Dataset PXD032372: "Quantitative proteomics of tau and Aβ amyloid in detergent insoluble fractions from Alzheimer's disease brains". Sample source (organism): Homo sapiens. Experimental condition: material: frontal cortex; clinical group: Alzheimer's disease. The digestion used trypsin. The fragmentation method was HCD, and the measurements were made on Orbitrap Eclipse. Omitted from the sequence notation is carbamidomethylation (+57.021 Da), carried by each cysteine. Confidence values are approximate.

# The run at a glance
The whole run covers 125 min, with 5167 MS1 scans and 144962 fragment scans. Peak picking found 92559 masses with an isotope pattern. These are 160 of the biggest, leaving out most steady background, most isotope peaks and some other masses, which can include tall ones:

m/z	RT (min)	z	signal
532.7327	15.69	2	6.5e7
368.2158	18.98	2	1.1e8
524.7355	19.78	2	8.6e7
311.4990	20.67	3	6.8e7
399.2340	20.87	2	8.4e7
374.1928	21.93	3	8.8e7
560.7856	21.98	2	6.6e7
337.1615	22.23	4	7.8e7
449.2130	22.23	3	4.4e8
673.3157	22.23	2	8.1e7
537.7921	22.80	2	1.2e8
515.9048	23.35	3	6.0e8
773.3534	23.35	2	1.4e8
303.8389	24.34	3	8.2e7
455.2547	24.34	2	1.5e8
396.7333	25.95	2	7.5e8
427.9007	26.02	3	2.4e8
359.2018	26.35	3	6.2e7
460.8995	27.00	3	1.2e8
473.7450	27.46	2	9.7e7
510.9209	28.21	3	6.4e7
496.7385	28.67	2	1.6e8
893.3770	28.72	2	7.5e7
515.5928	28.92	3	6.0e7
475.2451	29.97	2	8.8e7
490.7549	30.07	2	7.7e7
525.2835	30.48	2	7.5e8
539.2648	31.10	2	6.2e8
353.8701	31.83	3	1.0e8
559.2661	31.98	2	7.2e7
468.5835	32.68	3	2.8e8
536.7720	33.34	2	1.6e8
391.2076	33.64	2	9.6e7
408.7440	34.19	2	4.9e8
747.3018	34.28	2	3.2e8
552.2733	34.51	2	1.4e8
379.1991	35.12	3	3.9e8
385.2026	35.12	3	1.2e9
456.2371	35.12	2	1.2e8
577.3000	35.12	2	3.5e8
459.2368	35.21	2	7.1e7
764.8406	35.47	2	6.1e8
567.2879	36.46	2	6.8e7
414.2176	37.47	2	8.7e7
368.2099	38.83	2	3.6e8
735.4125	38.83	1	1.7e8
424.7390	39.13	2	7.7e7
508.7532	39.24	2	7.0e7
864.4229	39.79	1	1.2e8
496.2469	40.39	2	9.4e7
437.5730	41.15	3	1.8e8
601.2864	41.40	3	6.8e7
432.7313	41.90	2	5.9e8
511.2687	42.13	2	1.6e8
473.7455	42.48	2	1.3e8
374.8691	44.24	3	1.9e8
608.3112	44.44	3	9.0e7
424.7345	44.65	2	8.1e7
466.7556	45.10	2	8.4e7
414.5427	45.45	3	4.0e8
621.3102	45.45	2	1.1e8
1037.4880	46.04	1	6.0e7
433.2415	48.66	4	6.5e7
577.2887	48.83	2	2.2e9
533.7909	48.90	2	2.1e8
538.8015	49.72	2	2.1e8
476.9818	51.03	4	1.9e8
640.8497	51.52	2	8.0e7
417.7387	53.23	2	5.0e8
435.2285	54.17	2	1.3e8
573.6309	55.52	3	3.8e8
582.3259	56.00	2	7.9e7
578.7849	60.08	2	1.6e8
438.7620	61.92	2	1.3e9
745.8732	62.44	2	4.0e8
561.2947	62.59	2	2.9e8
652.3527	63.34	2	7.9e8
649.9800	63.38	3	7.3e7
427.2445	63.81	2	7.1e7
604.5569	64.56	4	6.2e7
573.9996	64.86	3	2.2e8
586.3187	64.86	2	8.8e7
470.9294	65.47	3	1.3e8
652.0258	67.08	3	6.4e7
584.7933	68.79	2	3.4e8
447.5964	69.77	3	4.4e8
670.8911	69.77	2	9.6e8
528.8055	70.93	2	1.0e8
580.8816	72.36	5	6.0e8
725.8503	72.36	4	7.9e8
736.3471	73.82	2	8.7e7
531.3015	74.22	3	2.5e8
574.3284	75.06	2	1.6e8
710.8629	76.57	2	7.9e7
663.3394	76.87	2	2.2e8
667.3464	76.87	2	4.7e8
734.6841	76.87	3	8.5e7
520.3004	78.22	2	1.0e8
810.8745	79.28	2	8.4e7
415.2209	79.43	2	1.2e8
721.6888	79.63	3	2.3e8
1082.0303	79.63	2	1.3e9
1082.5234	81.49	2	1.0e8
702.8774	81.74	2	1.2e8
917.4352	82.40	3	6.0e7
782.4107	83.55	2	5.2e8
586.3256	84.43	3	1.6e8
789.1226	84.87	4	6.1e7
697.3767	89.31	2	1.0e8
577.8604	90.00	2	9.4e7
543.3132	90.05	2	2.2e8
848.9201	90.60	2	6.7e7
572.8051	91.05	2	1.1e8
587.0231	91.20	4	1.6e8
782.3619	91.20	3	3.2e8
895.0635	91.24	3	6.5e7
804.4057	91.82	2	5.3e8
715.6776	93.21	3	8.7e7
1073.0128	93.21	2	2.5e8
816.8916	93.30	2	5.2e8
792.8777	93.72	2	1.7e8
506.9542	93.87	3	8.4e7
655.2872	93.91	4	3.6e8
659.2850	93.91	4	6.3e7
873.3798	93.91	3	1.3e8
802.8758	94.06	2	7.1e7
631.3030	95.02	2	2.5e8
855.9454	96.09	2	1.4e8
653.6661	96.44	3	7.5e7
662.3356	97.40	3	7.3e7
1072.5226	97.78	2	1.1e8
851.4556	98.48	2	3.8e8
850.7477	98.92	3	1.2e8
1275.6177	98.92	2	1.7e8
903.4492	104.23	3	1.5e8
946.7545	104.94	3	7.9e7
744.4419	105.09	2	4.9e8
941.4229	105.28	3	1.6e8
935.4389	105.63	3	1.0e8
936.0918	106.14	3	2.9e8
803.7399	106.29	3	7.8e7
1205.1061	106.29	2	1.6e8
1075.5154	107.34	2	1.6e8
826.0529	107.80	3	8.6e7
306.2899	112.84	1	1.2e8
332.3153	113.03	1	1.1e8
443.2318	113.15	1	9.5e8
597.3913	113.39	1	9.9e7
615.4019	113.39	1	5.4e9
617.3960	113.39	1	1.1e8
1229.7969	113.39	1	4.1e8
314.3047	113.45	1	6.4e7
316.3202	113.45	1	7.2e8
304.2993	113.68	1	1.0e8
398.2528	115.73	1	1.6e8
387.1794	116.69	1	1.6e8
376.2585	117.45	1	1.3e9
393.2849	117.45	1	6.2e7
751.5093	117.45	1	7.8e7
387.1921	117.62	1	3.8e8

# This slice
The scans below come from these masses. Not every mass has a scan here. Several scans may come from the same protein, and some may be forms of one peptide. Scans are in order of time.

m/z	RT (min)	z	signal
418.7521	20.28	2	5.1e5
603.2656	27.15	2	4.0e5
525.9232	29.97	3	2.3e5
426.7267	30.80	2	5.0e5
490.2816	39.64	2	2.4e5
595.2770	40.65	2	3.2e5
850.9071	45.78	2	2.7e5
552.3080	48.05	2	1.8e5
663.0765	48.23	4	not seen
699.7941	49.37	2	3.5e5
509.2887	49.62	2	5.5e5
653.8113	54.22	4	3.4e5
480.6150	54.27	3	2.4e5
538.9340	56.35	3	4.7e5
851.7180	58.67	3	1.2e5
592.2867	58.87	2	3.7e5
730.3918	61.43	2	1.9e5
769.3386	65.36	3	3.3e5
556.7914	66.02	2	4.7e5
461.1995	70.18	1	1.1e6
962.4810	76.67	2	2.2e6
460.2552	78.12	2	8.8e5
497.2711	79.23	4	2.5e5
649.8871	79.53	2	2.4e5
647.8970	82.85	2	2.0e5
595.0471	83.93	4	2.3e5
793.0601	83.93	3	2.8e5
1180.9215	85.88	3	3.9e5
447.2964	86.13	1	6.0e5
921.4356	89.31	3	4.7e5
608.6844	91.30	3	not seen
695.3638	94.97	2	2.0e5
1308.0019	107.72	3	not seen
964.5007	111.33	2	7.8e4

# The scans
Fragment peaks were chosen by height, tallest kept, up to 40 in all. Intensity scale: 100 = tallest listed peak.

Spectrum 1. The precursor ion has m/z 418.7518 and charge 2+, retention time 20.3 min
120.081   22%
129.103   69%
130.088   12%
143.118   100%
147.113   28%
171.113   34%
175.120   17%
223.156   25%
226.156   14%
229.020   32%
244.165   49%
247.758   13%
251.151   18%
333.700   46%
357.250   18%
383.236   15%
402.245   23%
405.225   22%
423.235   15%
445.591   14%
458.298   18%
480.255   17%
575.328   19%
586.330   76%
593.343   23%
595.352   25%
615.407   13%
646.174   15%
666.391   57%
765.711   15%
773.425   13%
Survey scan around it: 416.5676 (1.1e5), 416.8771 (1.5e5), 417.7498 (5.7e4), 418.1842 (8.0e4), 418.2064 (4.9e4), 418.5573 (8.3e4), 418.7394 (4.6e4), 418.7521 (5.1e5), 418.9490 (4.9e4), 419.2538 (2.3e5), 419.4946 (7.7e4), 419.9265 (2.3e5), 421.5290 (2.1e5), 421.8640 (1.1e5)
What each peak is: 147.113 (y(1) +K), 244.165 (y(2) +P), 357.250 (y(3) +L), 458.298 (y(4) +T), 595.352 (y(5) +H), 666.391 (y(6) +A), 333.700 (y(6)++), 383.236 (y(7)++ +V), 171.113 (b(2) +AV), 480.255 (b(5) +AHT), 593.343 (b(6) +L), 129.103 (y(1)-H2O), 130.088 (y(1)-NH3), 226.156 (y(2)-H2O), 575.328 (b(6)-H2O), 143.118 (a(2)), 423.235 (internal-AHTL)
Proposed peptide: AVAHTLPK
Reliability: 0.99
Alternatives: nothing close

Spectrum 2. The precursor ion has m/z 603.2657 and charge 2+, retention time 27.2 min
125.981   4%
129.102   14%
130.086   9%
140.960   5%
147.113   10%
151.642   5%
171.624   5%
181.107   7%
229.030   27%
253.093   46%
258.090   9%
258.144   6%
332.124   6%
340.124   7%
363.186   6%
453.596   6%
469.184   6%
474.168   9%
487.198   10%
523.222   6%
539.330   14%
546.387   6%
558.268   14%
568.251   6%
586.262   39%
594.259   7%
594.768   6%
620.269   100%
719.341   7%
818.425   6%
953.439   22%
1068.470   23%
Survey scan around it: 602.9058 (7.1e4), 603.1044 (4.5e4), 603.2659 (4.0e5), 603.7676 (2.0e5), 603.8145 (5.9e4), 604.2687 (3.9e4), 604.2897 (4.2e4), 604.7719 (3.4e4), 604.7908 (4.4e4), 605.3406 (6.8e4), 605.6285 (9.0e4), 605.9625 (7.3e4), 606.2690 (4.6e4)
What each peak is: 147.113 (y(1) +K), 363.186 (y(3) +SE), 523.222 (y(4) +C), 620.269 (y(5) +P), 719.341 (y(6) +V), 953.439 (y(8) +SF), 1068.470 (y(9) +D), 253.093 (b(2) +HD), 340.124 (b(3) +S), 487.198 (b(4) +F), 586.262 (b(5) +V), 129.102 (y(1)-H2O), 130.086 (y(1)-NH3), 258.144 (y(2)-H2O), 469.184 (b(4)-H2O), 568.251 (b(5)-H2O), 558.268 (a(5)), 594.259 (p-H2O++), 258.090 (internal-PC), 474.168 (internal-PCSE)
Proposed peptide: HDSFVPCSEK
Reliability: 0.99
Alternatives: nothing close

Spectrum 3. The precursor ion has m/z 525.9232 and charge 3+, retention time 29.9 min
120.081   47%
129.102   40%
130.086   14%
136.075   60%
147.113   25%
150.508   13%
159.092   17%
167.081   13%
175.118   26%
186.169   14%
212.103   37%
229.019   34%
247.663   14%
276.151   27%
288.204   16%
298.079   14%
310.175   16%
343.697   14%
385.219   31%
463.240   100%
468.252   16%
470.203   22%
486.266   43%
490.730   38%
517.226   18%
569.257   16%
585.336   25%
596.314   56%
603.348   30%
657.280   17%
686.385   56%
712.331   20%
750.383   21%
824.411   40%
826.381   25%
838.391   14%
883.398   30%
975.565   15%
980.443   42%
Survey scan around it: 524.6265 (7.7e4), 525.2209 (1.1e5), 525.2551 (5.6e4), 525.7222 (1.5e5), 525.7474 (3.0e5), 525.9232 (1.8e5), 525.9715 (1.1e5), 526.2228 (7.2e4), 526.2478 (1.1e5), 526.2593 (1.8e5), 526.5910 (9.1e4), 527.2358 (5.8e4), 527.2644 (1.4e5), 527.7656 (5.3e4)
What each peak is: 147.113 (y(1) +K), 310.175 (y(2) +Y), 470.203 (y(3) +C), 712.331 (y(5) +EL), 826.381 (y(6) +N), 883.398 (y(7) +G), 980.443 (y(8) +P), 490.730 (y(8)++), 385.219 (b(3) +KQQ), 596.314 (b(5) +PN), 750.383 (b(7) +PG), 129.102 (y(1)-H2O), 130.086 (y(1)-NH3), 120.081 (b(2)-H2O++), 212.103 (internal-PN), 136.075 (imm(Y))
Proposed peptide: KQQPNPGNELCYK
Reliability: 0.99
Alternatives: nothing close

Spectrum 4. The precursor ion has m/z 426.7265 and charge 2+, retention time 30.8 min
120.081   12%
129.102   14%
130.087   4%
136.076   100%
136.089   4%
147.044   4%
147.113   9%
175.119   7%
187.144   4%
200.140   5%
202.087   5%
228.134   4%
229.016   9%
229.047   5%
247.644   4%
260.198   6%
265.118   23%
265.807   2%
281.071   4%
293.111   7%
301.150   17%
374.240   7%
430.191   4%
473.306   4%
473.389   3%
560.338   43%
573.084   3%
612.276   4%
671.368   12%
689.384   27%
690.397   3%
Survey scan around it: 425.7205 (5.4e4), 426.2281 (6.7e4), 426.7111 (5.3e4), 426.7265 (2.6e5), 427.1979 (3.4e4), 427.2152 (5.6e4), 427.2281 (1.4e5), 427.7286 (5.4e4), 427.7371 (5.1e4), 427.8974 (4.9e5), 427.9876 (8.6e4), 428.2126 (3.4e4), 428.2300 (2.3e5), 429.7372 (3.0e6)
What each peak is: 147.113 (y(1) +K), 260.198 (y(2) +I), 374.240 (y(3) +N), 473.306 (y(4) +V), 560.338 (y(5) +S), 689.384 (y(6) +E), 293.111 (b(2) +YE), 129.102 (y(1)-H2O), 130.087 (y(1)-NH3), 671.368 (y(6)-H2O), 265.118 (a(2)), 200.140 (internal-NI-CO), 228.134 (internal-NI), 301.150 (internal-SVN), 430.191 (internal-ESVN), 136.076 (imm(Y))
Proposed peptide: YESVNIK
Reliability: 0.99
Alternatives: nothing close

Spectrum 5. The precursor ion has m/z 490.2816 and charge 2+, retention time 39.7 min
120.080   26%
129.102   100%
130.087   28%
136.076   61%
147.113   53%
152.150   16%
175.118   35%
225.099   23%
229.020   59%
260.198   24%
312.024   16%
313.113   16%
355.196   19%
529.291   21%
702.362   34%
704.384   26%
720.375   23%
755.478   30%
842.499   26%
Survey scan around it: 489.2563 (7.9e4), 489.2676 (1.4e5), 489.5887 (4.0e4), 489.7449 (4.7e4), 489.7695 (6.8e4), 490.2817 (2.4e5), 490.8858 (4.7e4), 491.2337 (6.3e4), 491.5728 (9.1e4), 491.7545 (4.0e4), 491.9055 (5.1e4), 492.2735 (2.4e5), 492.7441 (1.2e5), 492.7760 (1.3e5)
What each peak is: 147.113 (y(1) +K), 260.198 (y(2) +I), 529.291 (y(5) +GPD), 755.478 (y(7) +LI), 842.499 (y(8) +S), 225.099 (b(2) +HS), 720.375 (b(7)), 129.102 (y(1)-H2O), 130.087 (y(1)-NH3), 702.362 (b(7)-H2O)
Proposed peptide: HSLIGPDIK
Reliability: 0.99
Alternatives: nothing close

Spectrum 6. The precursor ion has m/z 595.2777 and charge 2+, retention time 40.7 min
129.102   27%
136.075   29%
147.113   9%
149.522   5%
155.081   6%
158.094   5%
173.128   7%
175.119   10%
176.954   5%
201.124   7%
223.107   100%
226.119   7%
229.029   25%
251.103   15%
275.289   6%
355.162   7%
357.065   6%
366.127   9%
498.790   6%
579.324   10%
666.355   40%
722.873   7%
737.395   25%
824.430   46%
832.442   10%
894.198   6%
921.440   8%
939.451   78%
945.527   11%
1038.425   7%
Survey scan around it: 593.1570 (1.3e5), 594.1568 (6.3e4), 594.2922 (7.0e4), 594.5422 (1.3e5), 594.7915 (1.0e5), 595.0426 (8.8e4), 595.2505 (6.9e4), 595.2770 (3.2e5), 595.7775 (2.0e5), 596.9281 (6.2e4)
What each peak is: 175.119 (y(1) +R), 579.324 (y(4) +IQY), 666.355 (y(5) +S), 737.395 (y(6) +A), 824.430 (y(7) +S), 939.451 (y(8) +D), 251.103 (b(2) +SY), 366.127 (b(3) +D), 158.094 (y(1)-NH3), 921.440 (y(8)-H2O), 223.107 (a(2)), 173.128 (internal-SI-CO), 201.124 (internal-SI), 136.075 (imm(Y))
Proposed peptide: SYDSASIQYR
Reliability: 0.99
Alternatives: nothing close

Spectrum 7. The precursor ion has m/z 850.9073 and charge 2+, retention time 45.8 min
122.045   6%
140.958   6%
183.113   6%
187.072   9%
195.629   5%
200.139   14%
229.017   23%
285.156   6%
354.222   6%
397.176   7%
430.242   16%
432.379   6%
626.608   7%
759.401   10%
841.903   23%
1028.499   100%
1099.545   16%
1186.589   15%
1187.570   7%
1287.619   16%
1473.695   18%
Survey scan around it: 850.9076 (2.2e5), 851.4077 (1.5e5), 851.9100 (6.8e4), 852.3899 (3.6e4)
What each peak is: 430.242 (y(4)), 759.401 (y(7) +TLD), 1028.499 (y(10) +PGD), 1099.545 (y(11) +A), 1186.589 (y(12) +S), 1287.619 (y(13) +T), 1473.695 (y(15) +GE), 285.156 (b(3) +QVG), 397.176 (b(4)-NH3), 200.139 (a(2)), 841.903 (p-H2O++), 187.072 (internal-GE)
Proposed peptide: QVGETSAPGDTLDGTPR
Reliability: 0.99
Alternatives: nothing close

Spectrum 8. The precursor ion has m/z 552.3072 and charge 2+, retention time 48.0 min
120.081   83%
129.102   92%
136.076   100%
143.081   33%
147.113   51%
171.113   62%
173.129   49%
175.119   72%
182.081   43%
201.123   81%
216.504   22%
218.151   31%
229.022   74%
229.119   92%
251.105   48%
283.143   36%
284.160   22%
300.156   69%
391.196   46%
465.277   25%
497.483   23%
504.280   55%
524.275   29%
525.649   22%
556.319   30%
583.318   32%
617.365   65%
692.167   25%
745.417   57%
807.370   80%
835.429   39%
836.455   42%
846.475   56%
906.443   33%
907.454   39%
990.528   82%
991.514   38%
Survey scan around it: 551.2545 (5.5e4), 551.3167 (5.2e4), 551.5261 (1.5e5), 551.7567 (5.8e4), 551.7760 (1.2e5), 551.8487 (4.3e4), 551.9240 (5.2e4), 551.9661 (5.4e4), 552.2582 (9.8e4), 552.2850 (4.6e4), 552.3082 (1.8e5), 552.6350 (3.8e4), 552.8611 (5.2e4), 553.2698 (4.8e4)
What each peak is: 175.119 (y(1) +R), 391.196 (y(3) +SE), 504.280 (y(4) +L), 617.365 (y(5) +L), 745.417 (y(6) +Q), 846.475 (y(7) +T), 990.528 (y(9) +GS), 171.113 (b(2) +LG), 583.318 (b(6)-NH3)
Proposed peptide: LGSTQLLSER
Reliability: 0.99
Alternatives: nothing close

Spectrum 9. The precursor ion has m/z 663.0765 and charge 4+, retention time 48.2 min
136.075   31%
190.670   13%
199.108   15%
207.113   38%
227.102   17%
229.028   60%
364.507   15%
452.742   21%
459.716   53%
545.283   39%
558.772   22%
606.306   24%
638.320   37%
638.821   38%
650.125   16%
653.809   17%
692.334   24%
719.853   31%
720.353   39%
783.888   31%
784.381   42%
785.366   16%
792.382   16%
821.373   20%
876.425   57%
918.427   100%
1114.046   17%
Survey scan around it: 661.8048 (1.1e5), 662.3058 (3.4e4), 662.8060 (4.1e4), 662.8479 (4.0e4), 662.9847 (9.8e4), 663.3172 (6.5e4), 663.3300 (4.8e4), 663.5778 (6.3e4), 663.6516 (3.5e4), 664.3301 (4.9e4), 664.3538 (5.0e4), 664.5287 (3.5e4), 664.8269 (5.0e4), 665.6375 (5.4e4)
What each peak is: 692.334 (y(7)), 821.373 (y(8) +E), 918.427 (y(9) +P), 459.716 (y(9)++), 558.772 (b(11)++), 606.306 (b(12)-H2O++)
Proposed peptide: THVHIGEGPSTISNSTIPENATSSGR
Reliability: 0.60
Alternatives: anything else [0.40]

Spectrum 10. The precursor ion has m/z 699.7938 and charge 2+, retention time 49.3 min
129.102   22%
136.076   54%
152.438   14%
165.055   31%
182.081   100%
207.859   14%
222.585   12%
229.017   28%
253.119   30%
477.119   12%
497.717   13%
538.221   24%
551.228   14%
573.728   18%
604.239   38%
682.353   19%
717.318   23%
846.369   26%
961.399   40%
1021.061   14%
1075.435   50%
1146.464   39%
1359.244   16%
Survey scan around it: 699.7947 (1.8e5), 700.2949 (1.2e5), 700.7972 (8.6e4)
What each peak is: 182.081 (y(1) +Y), 253.119 (y(2) +A), 604.239 (b(5)), 717.318 (b(6) +L), 846.369 (b(7) +E), 961.399 (b(8) +D), 1075.435 (b(9) +N), 538.221 (b(9)++), 1146.464 (b(10) +A), 573.728 (b(10)++), 136.076 (imm(Y))
Proposed peptide: SSEYHLEDNAAY
Reliability: 0.99
Alternatives: nothing close

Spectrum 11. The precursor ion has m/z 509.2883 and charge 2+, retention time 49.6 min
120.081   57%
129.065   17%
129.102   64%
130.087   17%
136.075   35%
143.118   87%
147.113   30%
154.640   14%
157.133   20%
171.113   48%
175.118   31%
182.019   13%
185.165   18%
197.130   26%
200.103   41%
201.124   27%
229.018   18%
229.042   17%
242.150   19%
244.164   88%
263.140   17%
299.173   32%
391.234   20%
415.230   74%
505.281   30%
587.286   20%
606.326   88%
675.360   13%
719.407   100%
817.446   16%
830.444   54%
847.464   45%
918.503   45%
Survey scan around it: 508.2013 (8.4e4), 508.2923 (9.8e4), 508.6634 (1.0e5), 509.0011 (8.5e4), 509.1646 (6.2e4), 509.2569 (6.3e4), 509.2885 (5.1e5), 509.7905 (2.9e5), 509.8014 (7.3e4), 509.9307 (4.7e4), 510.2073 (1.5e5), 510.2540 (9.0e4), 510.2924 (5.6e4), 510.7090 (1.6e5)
What each peak is: 147.113 (y(1) +K), 244.164 (y(2) +P), 391.234 (y(3) +F), 505.281 (y(4) +N), 606.326 (y(5) +T), 719.407 (y(6) +L), 847.464 (y(7) +Q), 918.503 (y(8) +A), 171.113 (b(2) +VA), 299.173 (b(3) +Q), 129.102 (y(1)-H2O), 130.087 (y(1)-NH3), 830.444 (y(7)-NH3), 415.230 (y(7)-H2O++), 143.118 (a(2)), 200.103 (internal-AQ), 242.150 (internal-QL), 120.081 (imm(F))
Proposed peptide: VAQLTNFPK
Reliability: 0.99
Alternatives: nothing close

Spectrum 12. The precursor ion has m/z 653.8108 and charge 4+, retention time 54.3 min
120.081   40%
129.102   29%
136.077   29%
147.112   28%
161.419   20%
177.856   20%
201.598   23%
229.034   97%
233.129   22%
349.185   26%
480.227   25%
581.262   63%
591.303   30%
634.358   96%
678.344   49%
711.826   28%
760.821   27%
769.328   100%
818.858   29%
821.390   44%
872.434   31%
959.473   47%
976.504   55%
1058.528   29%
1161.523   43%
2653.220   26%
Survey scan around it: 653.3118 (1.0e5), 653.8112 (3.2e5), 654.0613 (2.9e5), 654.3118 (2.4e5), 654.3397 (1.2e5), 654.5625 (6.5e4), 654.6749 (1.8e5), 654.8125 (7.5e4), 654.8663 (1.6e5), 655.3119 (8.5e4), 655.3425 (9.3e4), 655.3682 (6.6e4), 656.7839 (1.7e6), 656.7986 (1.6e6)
What each peak is: 591.303 (y(5)), 678.344 (y(6) +S), 872.434 (y(8) +GH), 959.473 (y(9) +S), 480.227 (y(9)++), 1161.523 (y(11) +SD), 581.262 (y(11)++), 711.826 (y(13)++ +NF), 769.328 (y(14)++ +D), 818.858 (y(15)++ +V), 349.185 (b(3) +KGY), 634.358 (b(6) +TLA), 976.504 (b(10)), 760.821 (y(14)-NH3++), 120.081 (imm(F)), 136.077 (imm(Y))
Proposed peptide: KGYTLAPSGTVDNFSDSGHSEISSR
Reliability: 0.90
Alternatives: nothing close

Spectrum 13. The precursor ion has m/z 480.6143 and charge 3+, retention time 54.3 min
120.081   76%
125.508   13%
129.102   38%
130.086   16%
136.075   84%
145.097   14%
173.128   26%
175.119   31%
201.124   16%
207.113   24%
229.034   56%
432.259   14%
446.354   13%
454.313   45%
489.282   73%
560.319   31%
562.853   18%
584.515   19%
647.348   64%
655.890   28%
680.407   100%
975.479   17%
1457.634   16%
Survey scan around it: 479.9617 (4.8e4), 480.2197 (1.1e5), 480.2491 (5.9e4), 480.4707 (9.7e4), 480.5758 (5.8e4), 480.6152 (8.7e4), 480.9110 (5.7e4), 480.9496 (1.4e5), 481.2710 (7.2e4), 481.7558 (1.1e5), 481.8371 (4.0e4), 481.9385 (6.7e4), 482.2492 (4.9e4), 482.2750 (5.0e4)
What each peak is: 175.119 (y(1) +R), 432.259 (y(4) +VAS), 489.282 (y(5) +G), 560.319 (y(6) +A), 647.348 (y(7) +S), 454.313 (b(4)), 680.407 (b(6) +PE), 120.081 (b(2)-NH3++), 173.128 (internal-LS-CO), 201.124 (internal-LS)
Proposed peptide: RVVVPELSAGVASR
Reliability: 0.99
Alternatives: nothing close

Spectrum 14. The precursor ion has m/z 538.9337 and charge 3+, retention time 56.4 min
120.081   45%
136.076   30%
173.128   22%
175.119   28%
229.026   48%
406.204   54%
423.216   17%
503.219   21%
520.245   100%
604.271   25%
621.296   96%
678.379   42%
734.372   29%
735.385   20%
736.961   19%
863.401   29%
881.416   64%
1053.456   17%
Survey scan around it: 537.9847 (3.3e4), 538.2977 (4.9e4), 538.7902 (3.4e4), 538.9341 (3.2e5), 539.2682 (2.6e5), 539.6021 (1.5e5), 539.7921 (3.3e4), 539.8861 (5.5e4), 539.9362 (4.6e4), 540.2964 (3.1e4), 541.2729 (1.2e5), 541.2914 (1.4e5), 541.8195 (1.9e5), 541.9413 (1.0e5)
What each peak is: 175.119 (y(1) +R), 406.204 (y(4) +SSG), 520.245 (y(5) +N), 621.296 (y(6) +T), 734.372 (y(7) +I), 423.216 (b(3) +WVH), 881.416 (b(7)), 503.219 (y(5)-NH3), 604.271 (y(6)-NH3), 863.401 (b(7)-H2O)
Proposed peptide: WVHLDTEITNSSGR
Reliability: 0.90
Alternatives: nothing close

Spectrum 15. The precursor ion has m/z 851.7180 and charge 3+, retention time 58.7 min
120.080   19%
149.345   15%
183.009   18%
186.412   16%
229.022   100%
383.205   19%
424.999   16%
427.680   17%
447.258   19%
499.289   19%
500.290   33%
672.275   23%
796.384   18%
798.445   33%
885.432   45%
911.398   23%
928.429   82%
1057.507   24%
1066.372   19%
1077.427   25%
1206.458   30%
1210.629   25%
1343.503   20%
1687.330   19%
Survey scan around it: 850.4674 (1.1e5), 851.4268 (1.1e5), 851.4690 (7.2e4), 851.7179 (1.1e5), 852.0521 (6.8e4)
What each peak is: 1077.427 (y(9)), 1206.458 (y(10) +E), 1343.503 (y(11) +H), 672.275 (y(11)++), 1210.629 (b(11)), 796.384 (b(14)++ +HED), 383.205 (y(3)-NH3), 120.080 (imm(F))
Proposed peptide: [-17.0265]-QRFPAQGSIEIHEDSEEGCPQR
Reliability: 0.60
Alternatives: anything else [0.40]

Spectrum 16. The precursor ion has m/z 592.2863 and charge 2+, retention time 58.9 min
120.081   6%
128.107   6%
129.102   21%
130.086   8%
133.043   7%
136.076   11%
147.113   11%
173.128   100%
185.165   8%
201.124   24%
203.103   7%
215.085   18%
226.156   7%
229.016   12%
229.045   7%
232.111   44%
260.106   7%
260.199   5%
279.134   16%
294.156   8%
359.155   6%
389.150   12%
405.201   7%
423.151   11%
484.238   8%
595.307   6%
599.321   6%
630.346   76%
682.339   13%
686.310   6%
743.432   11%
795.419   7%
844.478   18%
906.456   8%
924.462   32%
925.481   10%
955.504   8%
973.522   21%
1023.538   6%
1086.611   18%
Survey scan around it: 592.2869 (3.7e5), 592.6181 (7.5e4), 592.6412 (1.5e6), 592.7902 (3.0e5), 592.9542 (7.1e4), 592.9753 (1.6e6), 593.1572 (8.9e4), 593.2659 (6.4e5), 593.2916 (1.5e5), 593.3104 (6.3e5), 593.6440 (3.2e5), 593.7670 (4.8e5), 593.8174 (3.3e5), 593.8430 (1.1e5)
What each peak is: 147.113 (y(1) +K), 260.199 (y(2) +L), 595.307 (y(5) +GYD), 682.339 (y(6) +S), 795.419 (y(7) +L), 924.462 (y(8) +E), 1023.538 (y(9) +V), 260.106 (b(2) +CV), 389.150 (b(3) +E), 129.102 (y(1)-H2O), 130.086 (y(1)-NH3), 906.456 (y(8)-H2O), 133.043 (a(1)), 232.111 (a(2)), 423.151 (internal-SGYD), 136.076 (imm(Y))
Proposed peptide: CVELSGYDLK
Reliability: 0.99
Alternatives: nothing close

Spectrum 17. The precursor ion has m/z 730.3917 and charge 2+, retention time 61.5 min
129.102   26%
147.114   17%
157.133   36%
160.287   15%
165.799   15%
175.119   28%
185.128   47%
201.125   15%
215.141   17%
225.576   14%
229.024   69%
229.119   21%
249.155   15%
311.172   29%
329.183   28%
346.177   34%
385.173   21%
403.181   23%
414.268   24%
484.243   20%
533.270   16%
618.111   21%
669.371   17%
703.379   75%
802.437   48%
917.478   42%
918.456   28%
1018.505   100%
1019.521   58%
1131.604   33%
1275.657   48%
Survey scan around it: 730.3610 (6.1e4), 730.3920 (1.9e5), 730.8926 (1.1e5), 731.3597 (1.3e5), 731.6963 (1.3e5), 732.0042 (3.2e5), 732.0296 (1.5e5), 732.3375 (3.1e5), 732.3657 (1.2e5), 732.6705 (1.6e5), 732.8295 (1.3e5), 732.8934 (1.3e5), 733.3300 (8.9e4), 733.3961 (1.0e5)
What each peak is: 175.119 (y(1) +R), 533.270 (y(4) +ETQ), 703.379 (y(6) +AV), 802.437 (y(7) +V), 917.478 (y(8) +D), 1018.505 (y(9) +T), 1131.604 (y(10) +L), 1275.657 (y(12) +GS), 185.128 (b(2) +LA), 329.183 (b(4) +GS), 311.172 (b(4)-H2O), 157.133 (a(2)), 201.125 (internal-SL), 215.141 (internal-LT), 229.119 (internal-VE)
Proposed peptide: LAGSLTDVAVETQR
Reliability: 0.99
Alternatives: nothing close

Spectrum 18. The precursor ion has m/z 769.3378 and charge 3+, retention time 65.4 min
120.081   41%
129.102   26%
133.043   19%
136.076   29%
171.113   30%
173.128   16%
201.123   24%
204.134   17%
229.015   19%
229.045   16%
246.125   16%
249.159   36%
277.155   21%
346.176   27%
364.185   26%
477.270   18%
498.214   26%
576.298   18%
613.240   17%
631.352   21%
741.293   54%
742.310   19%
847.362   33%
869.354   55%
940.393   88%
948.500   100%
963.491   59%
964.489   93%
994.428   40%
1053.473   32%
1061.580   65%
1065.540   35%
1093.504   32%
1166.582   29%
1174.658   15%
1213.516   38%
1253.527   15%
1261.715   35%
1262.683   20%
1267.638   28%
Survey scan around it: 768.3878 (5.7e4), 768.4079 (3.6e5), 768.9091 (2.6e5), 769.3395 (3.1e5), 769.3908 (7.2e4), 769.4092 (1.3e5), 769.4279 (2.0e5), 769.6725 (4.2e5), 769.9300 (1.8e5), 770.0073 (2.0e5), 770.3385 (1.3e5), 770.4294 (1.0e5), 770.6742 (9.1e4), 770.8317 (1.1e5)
What each peak is: 498.214 (y(3) +YCR), 613.240 (y(4) +D), 741.293 (y(5) +Q), 869.354 (y(6) +Q), 940.393 (y(7) +A), 1053.473 (y(8) +I), 1213.516 (y(9) +C), 847.362 (b(7)), 994.428 (b(8) +F), 1093.504 (b(9) +V), 1253.527 (b(10) +C), 120.081 (imm(F)), 133.043 (imm(C(cam))), 136.076 (imm(Y))
Proposed peptide: TKVDDCQFVCIAQQDYCR
Reliability: 0.99
Alternatives: nothing close
Probable co-eluting peptide: LYSILGTTLKDEGK, 2+, precursor 769.43. Ions: 204.134 (y(2)), 277.155 (b(2)), 364.185 (b(3)), 477.270 (b(4)), 576.298 (y(5)), 948.500 (y(9)), 1061.580 (y(10)), 1174.658 (y(11))

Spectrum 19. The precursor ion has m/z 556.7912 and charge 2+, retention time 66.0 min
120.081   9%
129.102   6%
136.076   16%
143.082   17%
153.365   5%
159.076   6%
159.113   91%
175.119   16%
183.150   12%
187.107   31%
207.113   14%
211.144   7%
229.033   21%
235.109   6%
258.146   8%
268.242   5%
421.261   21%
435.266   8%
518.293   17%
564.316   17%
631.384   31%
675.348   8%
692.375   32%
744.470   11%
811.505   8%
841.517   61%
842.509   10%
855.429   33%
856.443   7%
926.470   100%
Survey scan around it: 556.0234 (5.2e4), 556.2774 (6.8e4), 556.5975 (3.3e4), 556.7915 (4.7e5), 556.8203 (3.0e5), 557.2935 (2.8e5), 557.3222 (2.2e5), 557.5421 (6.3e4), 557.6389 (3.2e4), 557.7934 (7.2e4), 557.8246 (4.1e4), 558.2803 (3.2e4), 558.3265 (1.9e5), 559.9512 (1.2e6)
What each peak is: 175.119 (y(1) +R), 435.266 (y(3) +FL), 564.316 (y(4) +E), 692.375 (y(5) +Q), 855.429 (y(6) +Y), 926.470 (y(7) +A), 187.107 (b(2) +SV), 258.146 (b(3) +A), 675.348 (y(5)-NH3), 159.113 (a(2)), 207.113 (internal-AY-CO), 235.109 (internal-AY), 120.081 (imm(F)), 136.076 (imm(Y))
Proposed peptide: SVAYQEFLR
Reliability: 0.99
Alternatives: nothing close

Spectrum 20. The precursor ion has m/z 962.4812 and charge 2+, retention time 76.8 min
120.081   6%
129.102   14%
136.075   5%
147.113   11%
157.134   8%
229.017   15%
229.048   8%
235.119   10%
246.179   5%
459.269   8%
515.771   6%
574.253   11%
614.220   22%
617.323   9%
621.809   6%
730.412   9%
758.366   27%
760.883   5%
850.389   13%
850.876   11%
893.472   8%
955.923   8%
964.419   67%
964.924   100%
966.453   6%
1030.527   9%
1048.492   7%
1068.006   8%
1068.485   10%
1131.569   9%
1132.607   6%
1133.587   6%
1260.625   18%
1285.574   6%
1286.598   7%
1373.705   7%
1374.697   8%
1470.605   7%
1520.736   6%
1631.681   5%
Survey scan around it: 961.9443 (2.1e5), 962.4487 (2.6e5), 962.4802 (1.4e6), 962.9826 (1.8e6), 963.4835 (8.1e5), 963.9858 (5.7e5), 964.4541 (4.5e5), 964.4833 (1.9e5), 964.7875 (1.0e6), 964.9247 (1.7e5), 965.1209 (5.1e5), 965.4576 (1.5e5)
What each peak is: no assignments
Proposed peptide: not identified

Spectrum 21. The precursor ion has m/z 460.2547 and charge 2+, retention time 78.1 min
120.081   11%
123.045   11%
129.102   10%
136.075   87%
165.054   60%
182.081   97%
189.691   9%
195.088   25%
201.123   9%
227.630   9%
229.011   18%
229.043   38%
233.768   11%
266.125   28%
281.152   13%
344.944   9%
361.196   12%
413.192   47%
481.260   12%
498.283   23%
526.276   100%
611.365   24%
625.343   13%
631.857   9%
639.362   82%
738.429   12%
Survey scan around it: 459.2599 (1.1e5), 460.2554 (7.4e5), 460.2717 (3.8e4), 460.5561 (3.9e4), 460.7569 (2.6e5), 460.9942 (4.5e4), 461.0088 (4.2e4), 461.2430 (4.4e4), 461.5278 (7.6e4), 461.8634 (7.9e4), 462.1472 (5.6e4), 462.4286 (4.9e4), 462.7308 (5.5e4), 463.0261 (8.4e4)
What each peak is: 182.081 (y(1) +Y), 281.152 (y(2) +V), 195.088 (b(2) +GH), 266.125 (b(3) +A), 413.192 (b(4) +F), 526.276 (b(5) +I), 639.362 (b(6) +L), 738.429 (b(7) +V), 498.283 (a(5)), 611.365 (a(6)), 120.081 (imm(F)), 136.075 (imm(Y))
Proposed peptide: GHAFILVY
Reliability: 0.99
Alternatives: nothing close

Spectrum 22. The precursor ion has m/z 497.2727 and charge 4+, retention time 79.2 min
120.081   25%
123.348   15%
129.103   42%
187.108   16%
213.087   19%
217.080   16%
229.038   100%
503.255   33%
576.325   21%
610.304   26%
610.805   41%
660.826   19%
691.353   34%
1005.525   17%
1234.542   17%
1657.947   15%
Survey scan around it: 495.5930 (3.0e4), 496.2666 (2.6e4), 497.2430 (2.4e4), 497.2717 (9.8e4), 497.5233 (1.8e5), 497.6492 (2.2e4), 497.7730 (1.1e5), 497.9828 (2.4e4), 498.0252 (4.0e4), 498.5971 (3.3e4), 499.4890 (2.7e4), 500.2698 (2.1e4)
What each peak is: 576.325 (y(4)), 691.353 (y(5) +D), 1005.525 (y(8) +NSI), 503.255 (y(8)++), 610.304 (y(10)++ +DV), 660.826 (y(11)++ +T)
Proposed peptide: VKIPDLTDVNSIDKWSR
Reliability: 0.90
Alternatives: nothing close

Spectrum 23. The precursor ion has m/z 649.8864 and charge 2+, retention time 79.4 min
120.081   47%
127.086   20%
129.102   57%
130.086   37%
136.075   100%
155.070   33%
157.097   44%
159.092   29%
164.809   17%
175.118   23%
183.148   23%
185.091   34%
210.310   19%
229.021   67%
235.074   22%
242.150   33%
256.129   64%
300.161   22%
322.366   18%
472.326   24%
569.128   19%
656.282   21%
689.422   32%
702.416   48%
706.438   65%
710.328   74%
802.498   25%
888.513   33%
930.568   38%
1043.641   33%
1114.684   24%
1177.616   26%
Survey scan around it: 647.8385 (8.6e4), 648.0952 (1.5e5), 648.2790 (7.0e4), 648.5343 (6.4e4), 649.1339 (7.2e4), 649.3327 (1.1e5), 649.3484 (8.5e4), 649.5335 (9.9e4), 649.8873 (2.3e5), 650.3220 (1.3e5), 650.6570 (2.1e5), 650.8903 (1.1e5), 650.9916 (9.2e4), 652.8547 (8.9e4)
What each peak is: 689.422 (y(6)), 802.498 (y(7) +I), 930.568 (y(8) +Q), 1043.641 (y(9) +L), 1114.684 (y(10) +A), 185.091 (b(2) +SP), 256.129 (b(3) +A), 129.102 (y(1)-H2O), 130.086 (y(1)-NH3), 157.097 (a(2))
Proposed peptide: SPALQILLTNTK
Reliability: 0.90
Alternatives: nothing close

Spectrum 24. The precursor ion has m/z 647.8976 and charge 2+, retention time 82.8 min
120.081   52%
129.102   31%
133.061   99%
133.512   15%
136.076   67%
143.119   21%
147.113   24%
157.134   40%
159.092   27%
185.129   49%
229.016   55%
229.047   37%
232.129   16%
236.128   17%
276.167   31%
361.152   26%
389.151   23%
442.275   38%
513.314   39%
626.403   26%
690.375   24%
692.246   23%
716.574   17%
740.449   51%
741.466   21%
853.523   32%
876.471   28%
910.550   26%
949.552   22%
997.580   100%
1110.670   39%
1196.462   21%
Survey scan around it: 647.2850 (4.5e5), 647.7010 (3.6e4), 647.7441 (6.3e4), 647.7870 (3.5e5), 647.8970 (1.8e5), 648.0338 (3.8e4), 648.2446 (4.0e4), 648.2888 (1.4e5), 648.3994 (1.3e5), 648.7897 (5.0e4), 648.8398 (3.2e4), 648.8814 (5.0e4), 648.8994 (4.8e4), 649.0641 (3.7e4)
What each peak is: 513.314 (y(5)), 626.403 (y(6) +L), 740.449 (y(7) +N), 910.550 (y(9) +GL), 997.580 (y(10) +S), 1110.670 (y(11) +I), 185.129 (b(2) +AI), 442.275 (b(5) +ISG), 853.523 (b(9)), 157.134 (a(2))
Proposed peptide: AIISGLNLAPVAR
Reliability: 0.99
Alternatives: nothing close

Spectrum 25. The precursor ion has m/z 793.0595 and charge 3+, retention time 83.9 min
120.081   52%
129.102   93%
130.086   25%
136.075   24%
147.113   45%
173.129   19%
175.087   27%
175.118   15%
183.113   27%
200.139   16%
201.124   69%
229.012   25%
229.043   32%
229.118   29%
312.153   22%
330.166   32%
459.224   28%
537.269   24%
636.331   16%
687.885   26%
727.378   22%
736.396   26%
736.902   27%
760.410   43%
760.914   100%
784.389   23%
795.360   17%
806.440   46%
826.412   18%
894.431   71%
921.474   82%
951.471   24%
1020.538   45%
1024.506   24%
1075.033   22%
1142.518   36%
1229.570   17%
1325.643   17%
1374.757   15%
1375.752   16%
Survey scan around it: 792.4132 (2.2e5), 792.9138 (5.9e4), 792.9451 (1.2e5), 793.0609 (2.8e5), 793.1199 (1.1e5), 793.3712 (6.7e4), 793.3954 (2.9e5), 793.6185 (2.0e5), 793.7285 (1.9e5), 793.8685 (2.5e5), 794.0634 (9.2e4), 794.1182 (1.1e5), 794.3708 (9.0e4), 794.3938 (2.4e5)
What each peak is: 147.113 (y(1) +K), 537.269 (y(4) +NFE), 636.331 (y(5) +V), 806.440 (y(7) +GL), 921.474 (y(8) +D), 1020.538 (y(9) +V), 894.431 (y(16)++), 1024.506 (y(18)++ +FL), 1075.033 (y(19)++ +T), 229.118 (b(2) +DL), 330.166 (b(3) +T), 727.378 (b(6) +FLH), 1142.518 (b(10)), 129.102 (y(1)-H2O), 130.086 (y(1)-NH3), 312.153 (b(3)-H2O), 459.224 (b(4)-H2O), 201.124 (a(2)), 120.081 (imm(F))
Proposed peptide: DLTFLHEGNDSKVDGLVNFEK
Reliability: 0.99
Alternatives: nothing close

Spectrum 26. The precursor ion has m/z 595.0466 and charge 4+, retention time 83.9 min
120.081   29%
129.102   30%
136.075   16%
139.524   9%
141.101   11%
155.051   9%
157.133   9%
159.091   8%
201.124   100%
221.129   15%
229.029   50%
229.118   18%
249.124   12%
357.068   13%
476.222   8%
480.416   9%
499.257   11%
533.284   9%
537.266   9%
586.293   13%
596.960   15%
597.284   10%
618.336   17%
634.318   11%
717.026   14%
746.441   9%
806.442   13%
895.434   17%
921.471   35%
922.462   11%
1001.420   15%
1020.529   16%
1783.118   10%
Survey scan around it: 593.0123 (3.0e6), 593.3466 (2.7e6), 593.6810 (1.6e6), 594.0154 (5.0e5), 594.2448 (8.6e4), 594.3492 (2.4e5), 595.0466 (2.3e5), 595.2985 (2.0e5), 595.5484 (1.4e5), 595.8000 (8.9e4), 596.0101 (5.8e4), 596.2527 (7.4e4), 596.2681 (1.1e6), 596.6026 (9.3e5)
The same neutral mass as scan 25, in a different charge state and at about the same time. The peaks in common include that scan's b(2), y(4), y(7), y(8) and y(9).
What each peak is: 537.266 (y(4)), 806.442 (y(7) +GLV), 921.471 (y(8) +D), 1020.529 (y(9) +V), 618.336 (y(11)++ +SK), 634.318 (y(17)+++), 717.026 (y(19)+++ +TF), 229.118 (b(2) +DL), 129.102 (y(1)-H2O), 895.434 (b(8)-H2O), 201.124 (a(2)), 221.129 (internal-TF-CO), 249.124 (internal-TF), 120.081 (imm(F))
Proposed peptide: DLTFLHEGNDSKVDGLVNFEK
Reliability: 0.90
Alternatives: nothing close

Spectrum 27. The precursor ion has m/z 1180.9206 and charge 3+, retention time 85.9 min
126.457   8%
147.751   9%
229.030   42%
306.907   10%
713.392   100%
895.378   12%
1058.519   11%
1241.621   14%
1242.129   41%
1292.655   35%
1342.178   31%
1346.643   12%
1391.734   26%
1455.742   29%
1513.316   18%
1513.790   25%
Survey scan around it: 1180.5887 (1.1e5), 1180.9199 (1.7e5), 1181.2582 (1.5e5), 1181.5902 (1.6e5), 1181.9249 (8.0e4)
What each peak is: no assignments
Proposed peptide: unassigned

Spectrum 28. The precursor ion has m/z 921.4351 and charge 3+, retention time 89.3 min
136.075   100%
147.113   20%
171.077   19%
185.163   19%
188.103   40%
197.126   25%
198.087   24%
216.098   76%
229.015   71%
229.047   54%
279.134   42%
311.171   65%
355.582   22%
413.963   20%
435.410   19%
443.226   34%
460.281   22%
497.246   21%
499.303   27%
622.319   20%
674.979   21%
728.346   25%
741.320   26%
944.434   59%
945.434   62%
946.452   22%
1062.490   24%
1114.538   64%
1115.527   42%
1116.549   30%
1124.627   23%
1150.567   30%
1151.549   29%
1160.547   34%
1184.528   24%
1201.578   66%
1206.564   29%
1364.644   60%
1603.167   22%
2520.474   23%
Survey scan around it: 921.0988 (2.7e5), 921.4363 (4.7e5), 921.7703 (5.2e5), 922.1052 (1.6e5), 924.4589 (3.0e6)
What each peak is: 147.113 (y(1) +K), 728.346 (y(6)), 944.434 (y(8) +TD), 1114.538 (y(10) +GI), 1201.578 (y(11) +S), 1364.644 (y(12) +Y), 1062.490 (y(18)++), 1160.547 (y(20)++ +PV), 216.098 (b(2) +NT), 443.226 (b(4) +LN), 1184.528 (b(10)), 1151.549 (y(20)-H2O++), 198.087 (b(2)-H2O), 311.171 (b(3)-H2O), 622.319 (b(6)-NH3), 188.103 (a(2)), 136.075 (imm(Y)), 945.434 (y(8) isotope)
Proposed peptide: NTLNPVWN[+0.9840]EDLTYSGITDDDITHK
Reliability: 0.80
Alternatives: NTLNPVWNEDLTYSGITDDDITHK as its M+1 isotope [0.05]; anything else [0.15]
Deamidation and a 13C precursor both add about 1 Da.

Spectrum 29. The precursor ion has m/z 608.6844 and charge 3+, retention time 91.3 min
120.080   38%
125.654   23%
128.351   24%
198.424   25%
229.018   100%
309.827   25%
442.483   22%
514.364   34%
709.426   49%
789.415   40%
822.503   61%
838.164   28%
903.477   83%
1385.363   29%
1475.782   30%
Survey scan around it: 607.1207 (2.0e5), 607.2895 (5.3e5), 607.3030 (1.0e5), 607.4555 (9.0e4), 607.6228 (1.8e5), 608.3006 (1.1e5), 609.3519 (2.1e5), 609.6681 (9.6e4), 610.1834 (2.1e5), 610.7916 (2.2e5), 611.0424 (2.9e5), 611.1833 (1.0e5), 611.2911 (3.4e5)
What each peak is: 514.364 (y(4)), 789.415 (y(6) +CD), 903.477 (y(7) +N), 709.426 (b(7)), 822.503 (b(8) +L)
Proposed peptide: KLLPADALVNCDLLLR
Reliability: 0.90
Alternatives: nothing close

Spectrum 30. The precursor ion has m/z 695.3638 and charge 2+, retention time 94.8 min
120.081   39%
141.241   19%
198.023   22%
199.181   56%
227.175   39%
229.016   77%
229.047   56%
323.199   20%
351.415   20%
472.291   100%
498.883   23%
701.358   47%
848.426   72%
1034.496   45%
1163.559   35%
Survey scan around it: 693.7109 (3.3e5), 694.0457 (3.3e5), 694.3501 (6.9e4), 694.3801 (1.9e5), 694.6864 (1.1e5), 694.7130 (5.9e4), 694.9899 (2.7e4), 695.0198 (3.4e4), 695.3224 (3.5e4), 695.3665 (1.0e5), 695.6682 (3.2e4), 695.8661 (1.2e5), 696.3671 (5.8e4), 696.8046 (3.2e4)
What each peak is: 472.291 (y(4)), 701.358 (y(6) +ND), 848.426 (y(7) +F), 1034.496 (y(8) +W), 1163.559 (y(9) +E), 227.175 (b(2) +LL), 199.181 (a(2)), 120.081 (imm(F))
Proposed peptide: LLEWFNDPSLR
Reliability: 0.99
Alternatives: nothing close

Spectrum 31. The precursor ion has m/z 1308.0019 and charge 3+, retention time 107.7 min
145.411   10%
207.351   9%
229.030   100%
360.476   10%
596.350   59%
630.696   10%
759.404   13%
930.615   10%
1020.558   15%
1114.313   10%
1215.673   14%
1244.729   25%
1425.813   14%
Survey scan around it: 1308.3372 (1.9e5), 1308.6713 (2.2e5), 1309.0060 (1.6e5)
What each peak is: 596.350 (y(5)), 759.404 (y(6) +Y), 1215.673 (y(10)), 1425.813 (y(12) +PL)
Proposed peptide: TVPVSSNDTPPSALQEAAPLTSSMDPLPVFLYPPVQR
Reliability: 0.60
Alternatives: anything else [0.40]

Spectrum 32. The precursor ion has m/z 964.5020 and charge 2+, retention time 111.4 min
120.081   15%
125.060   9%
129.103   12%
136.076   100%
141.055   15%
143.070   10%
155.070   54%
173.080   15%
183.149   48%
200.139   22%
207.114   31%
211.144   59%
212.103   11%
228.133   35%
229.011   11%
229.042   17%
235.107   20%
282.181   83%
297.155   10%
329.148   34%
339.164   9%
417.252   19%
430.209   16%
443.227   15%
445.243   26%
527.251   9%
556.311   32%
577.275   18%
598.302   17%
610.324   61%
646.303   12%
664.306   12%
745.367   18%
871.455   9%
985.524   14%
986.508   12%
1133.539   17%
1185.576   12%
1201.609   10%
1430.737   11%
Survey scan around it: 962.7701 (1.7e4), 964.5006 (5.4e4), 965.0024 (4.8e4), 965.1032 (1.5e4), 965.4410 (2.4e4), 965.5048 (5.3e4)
What each peak is: 329.148 (y(2) +YF), 610.324 (y(5) +PLA), 228.133 (b(2) +NL), 443.227 (b(4) +SQ), 556.311 (b(5) +L), 985.524 (b(9)), 297.155 (b(3)-H2O), 1201.609 (b(11)-H2O), 200.139 (a(2)), 282.181 (internal-PLA), 430.209 (internal-PNFA), 445.243 (internal-PLAY), 577.275 (internal-PNFAF), 664.306 (internal-PNFAFS), 120.081 (imm(F)), 136.076 (imm(Y))
Proposed peptide: NLSQLPNFAFSVPLAYF
Reliability: 0.90
Alternatives: nothing close

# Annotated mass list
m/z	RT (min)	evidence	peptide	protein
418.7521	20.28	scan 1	AVAHTLPK	POGZ
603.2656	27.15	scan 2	HDSFVPCSEK	GIT1
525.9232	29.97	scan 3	KQQPNPGNELCYK	TTLL12
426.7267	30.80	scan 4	YESVNIK	PITPNM3
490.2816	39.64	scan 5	HSLIGPDIK	MPDZ
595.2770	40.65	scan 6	SYDSASIQYR	GABRB1
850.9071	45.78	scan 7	QVGETSAPGDTLDGTPR	ARHGEF12
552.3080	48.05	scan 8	LGSTQLLSER	APBA2
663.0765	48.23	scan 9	THVHIGEGPSTISNSTIPENATSSGR (uncertain)	TBC1D4, if the peptide is right
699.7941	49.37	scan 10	SSEYHLEDNAAY	GNAZ
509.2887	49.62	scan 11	VAQLTNFPK	POGZ
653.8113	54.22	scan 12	KGYTLAPSGTVDNFSDSGHSEISSR	RAPGEF2
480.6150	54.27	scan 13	RVVVPELSAGVASR	PHIP
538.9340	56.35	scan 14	WVHLDTEITNSSGR	PITPNM3
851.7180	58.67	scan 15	[-17.0265]-QRFPAQGSIEIHEDSEEGCPQR (uncertain)	PITPNM3, if the peptide is right
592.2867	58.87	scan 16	CVELSGYDLK	GNAZ
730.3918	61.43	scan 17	LAGSLTDVAVETQR	SGSM3
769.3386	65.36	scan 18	TKVDDCQFVCIAQQDYCR	RAPGEF2
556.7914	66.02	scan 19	SVAYQEFLR	APBA2 (or a close relative)
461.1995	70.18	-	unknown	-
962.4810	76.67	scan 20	unknown	-
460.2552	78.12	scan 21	GHAFILVY	DIRAS2
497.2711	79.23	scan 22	VKIPDLTDVNSIDKWSR	GABRB1
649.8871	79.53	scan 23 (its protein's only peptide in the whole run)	SPALQILLTNTK	MVK (rests on one peptide)
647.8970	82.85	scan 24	AIISGLNLAPVAR	RAPGEF2
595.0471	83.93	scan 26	DLTFLHEGNDSKVDGLVNFEK	RAPGEF2
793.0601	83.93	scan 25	DLTFLHEGNDSKVDGLVNFEK	RAPGEF2
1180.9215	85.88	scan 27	unknown	-
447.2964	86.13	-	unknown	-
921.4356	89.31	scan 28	NTLNPVWN[+0.9840]EDLTYSGITDDDITHK (uncertain)	DOC2A
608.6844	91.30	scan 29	KLLPADALVNCDLLLR	TBC1D4
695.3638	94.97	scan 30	LLEWFNDPSLR	RAPGEF2
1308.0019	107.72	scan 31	TVPVSSNDTPPSALQEAAPLTSSMDPLPVFLYPPVQR (uncertain)	POGZ, if the peptide is right
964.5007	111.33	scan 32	NLSQLPNFAFSVPLAYF	TCF25

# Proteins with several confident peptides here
- Scans 1 and 11: 2 peptides of Pogo transposable element with ZNF domain (POGZ, Q7Z3K3). These scans cover residues 481-489 and 1088-1095 of its 1410 residues. Scan 31 may belong here too.
- Scans 4 and 14: 2 peptides of Membrane-associated phosphatidylinositol transfer protein 3 (PITPNM3, Q9BZ71). These scans cover residues 595-601 and 683-696 of its 974 residues. Scan 15 may belong here too.
- Scans 6 and 22: 2 peptides of Gamma-aminobutyric acid receptor subunit beta-1 (GABRB1, P18505). These scans cover residues 396-405 and 438-454 of its 474 residues.
- Scans 8 and 19: 2 peptides of Amyloid-beta A4 precursor protein-binding family A member 2 (APBA2, Q99767). These scans cover residues 377-386 and 521-529 of its 749 residues. 1 of the peptides could also come from a close relative.
- Scans 10 and 16: 2 peptides of Guanine nucleotide-binding protein G(z) subunit alpha (GNAZ, P19086). These scans cover residues 144-155 and 225-234 of its 355 residues.
- Scans 12, 18, 24, 25, 26 and 30: 5 peptides of Rap guanine nucleotide exchange factor 2 (RAPGEF2, Q9Y4G8). These scans cover residues 216-233, 316-326, 809-821, 876-896 and 1127-1151 of its 1499 residues.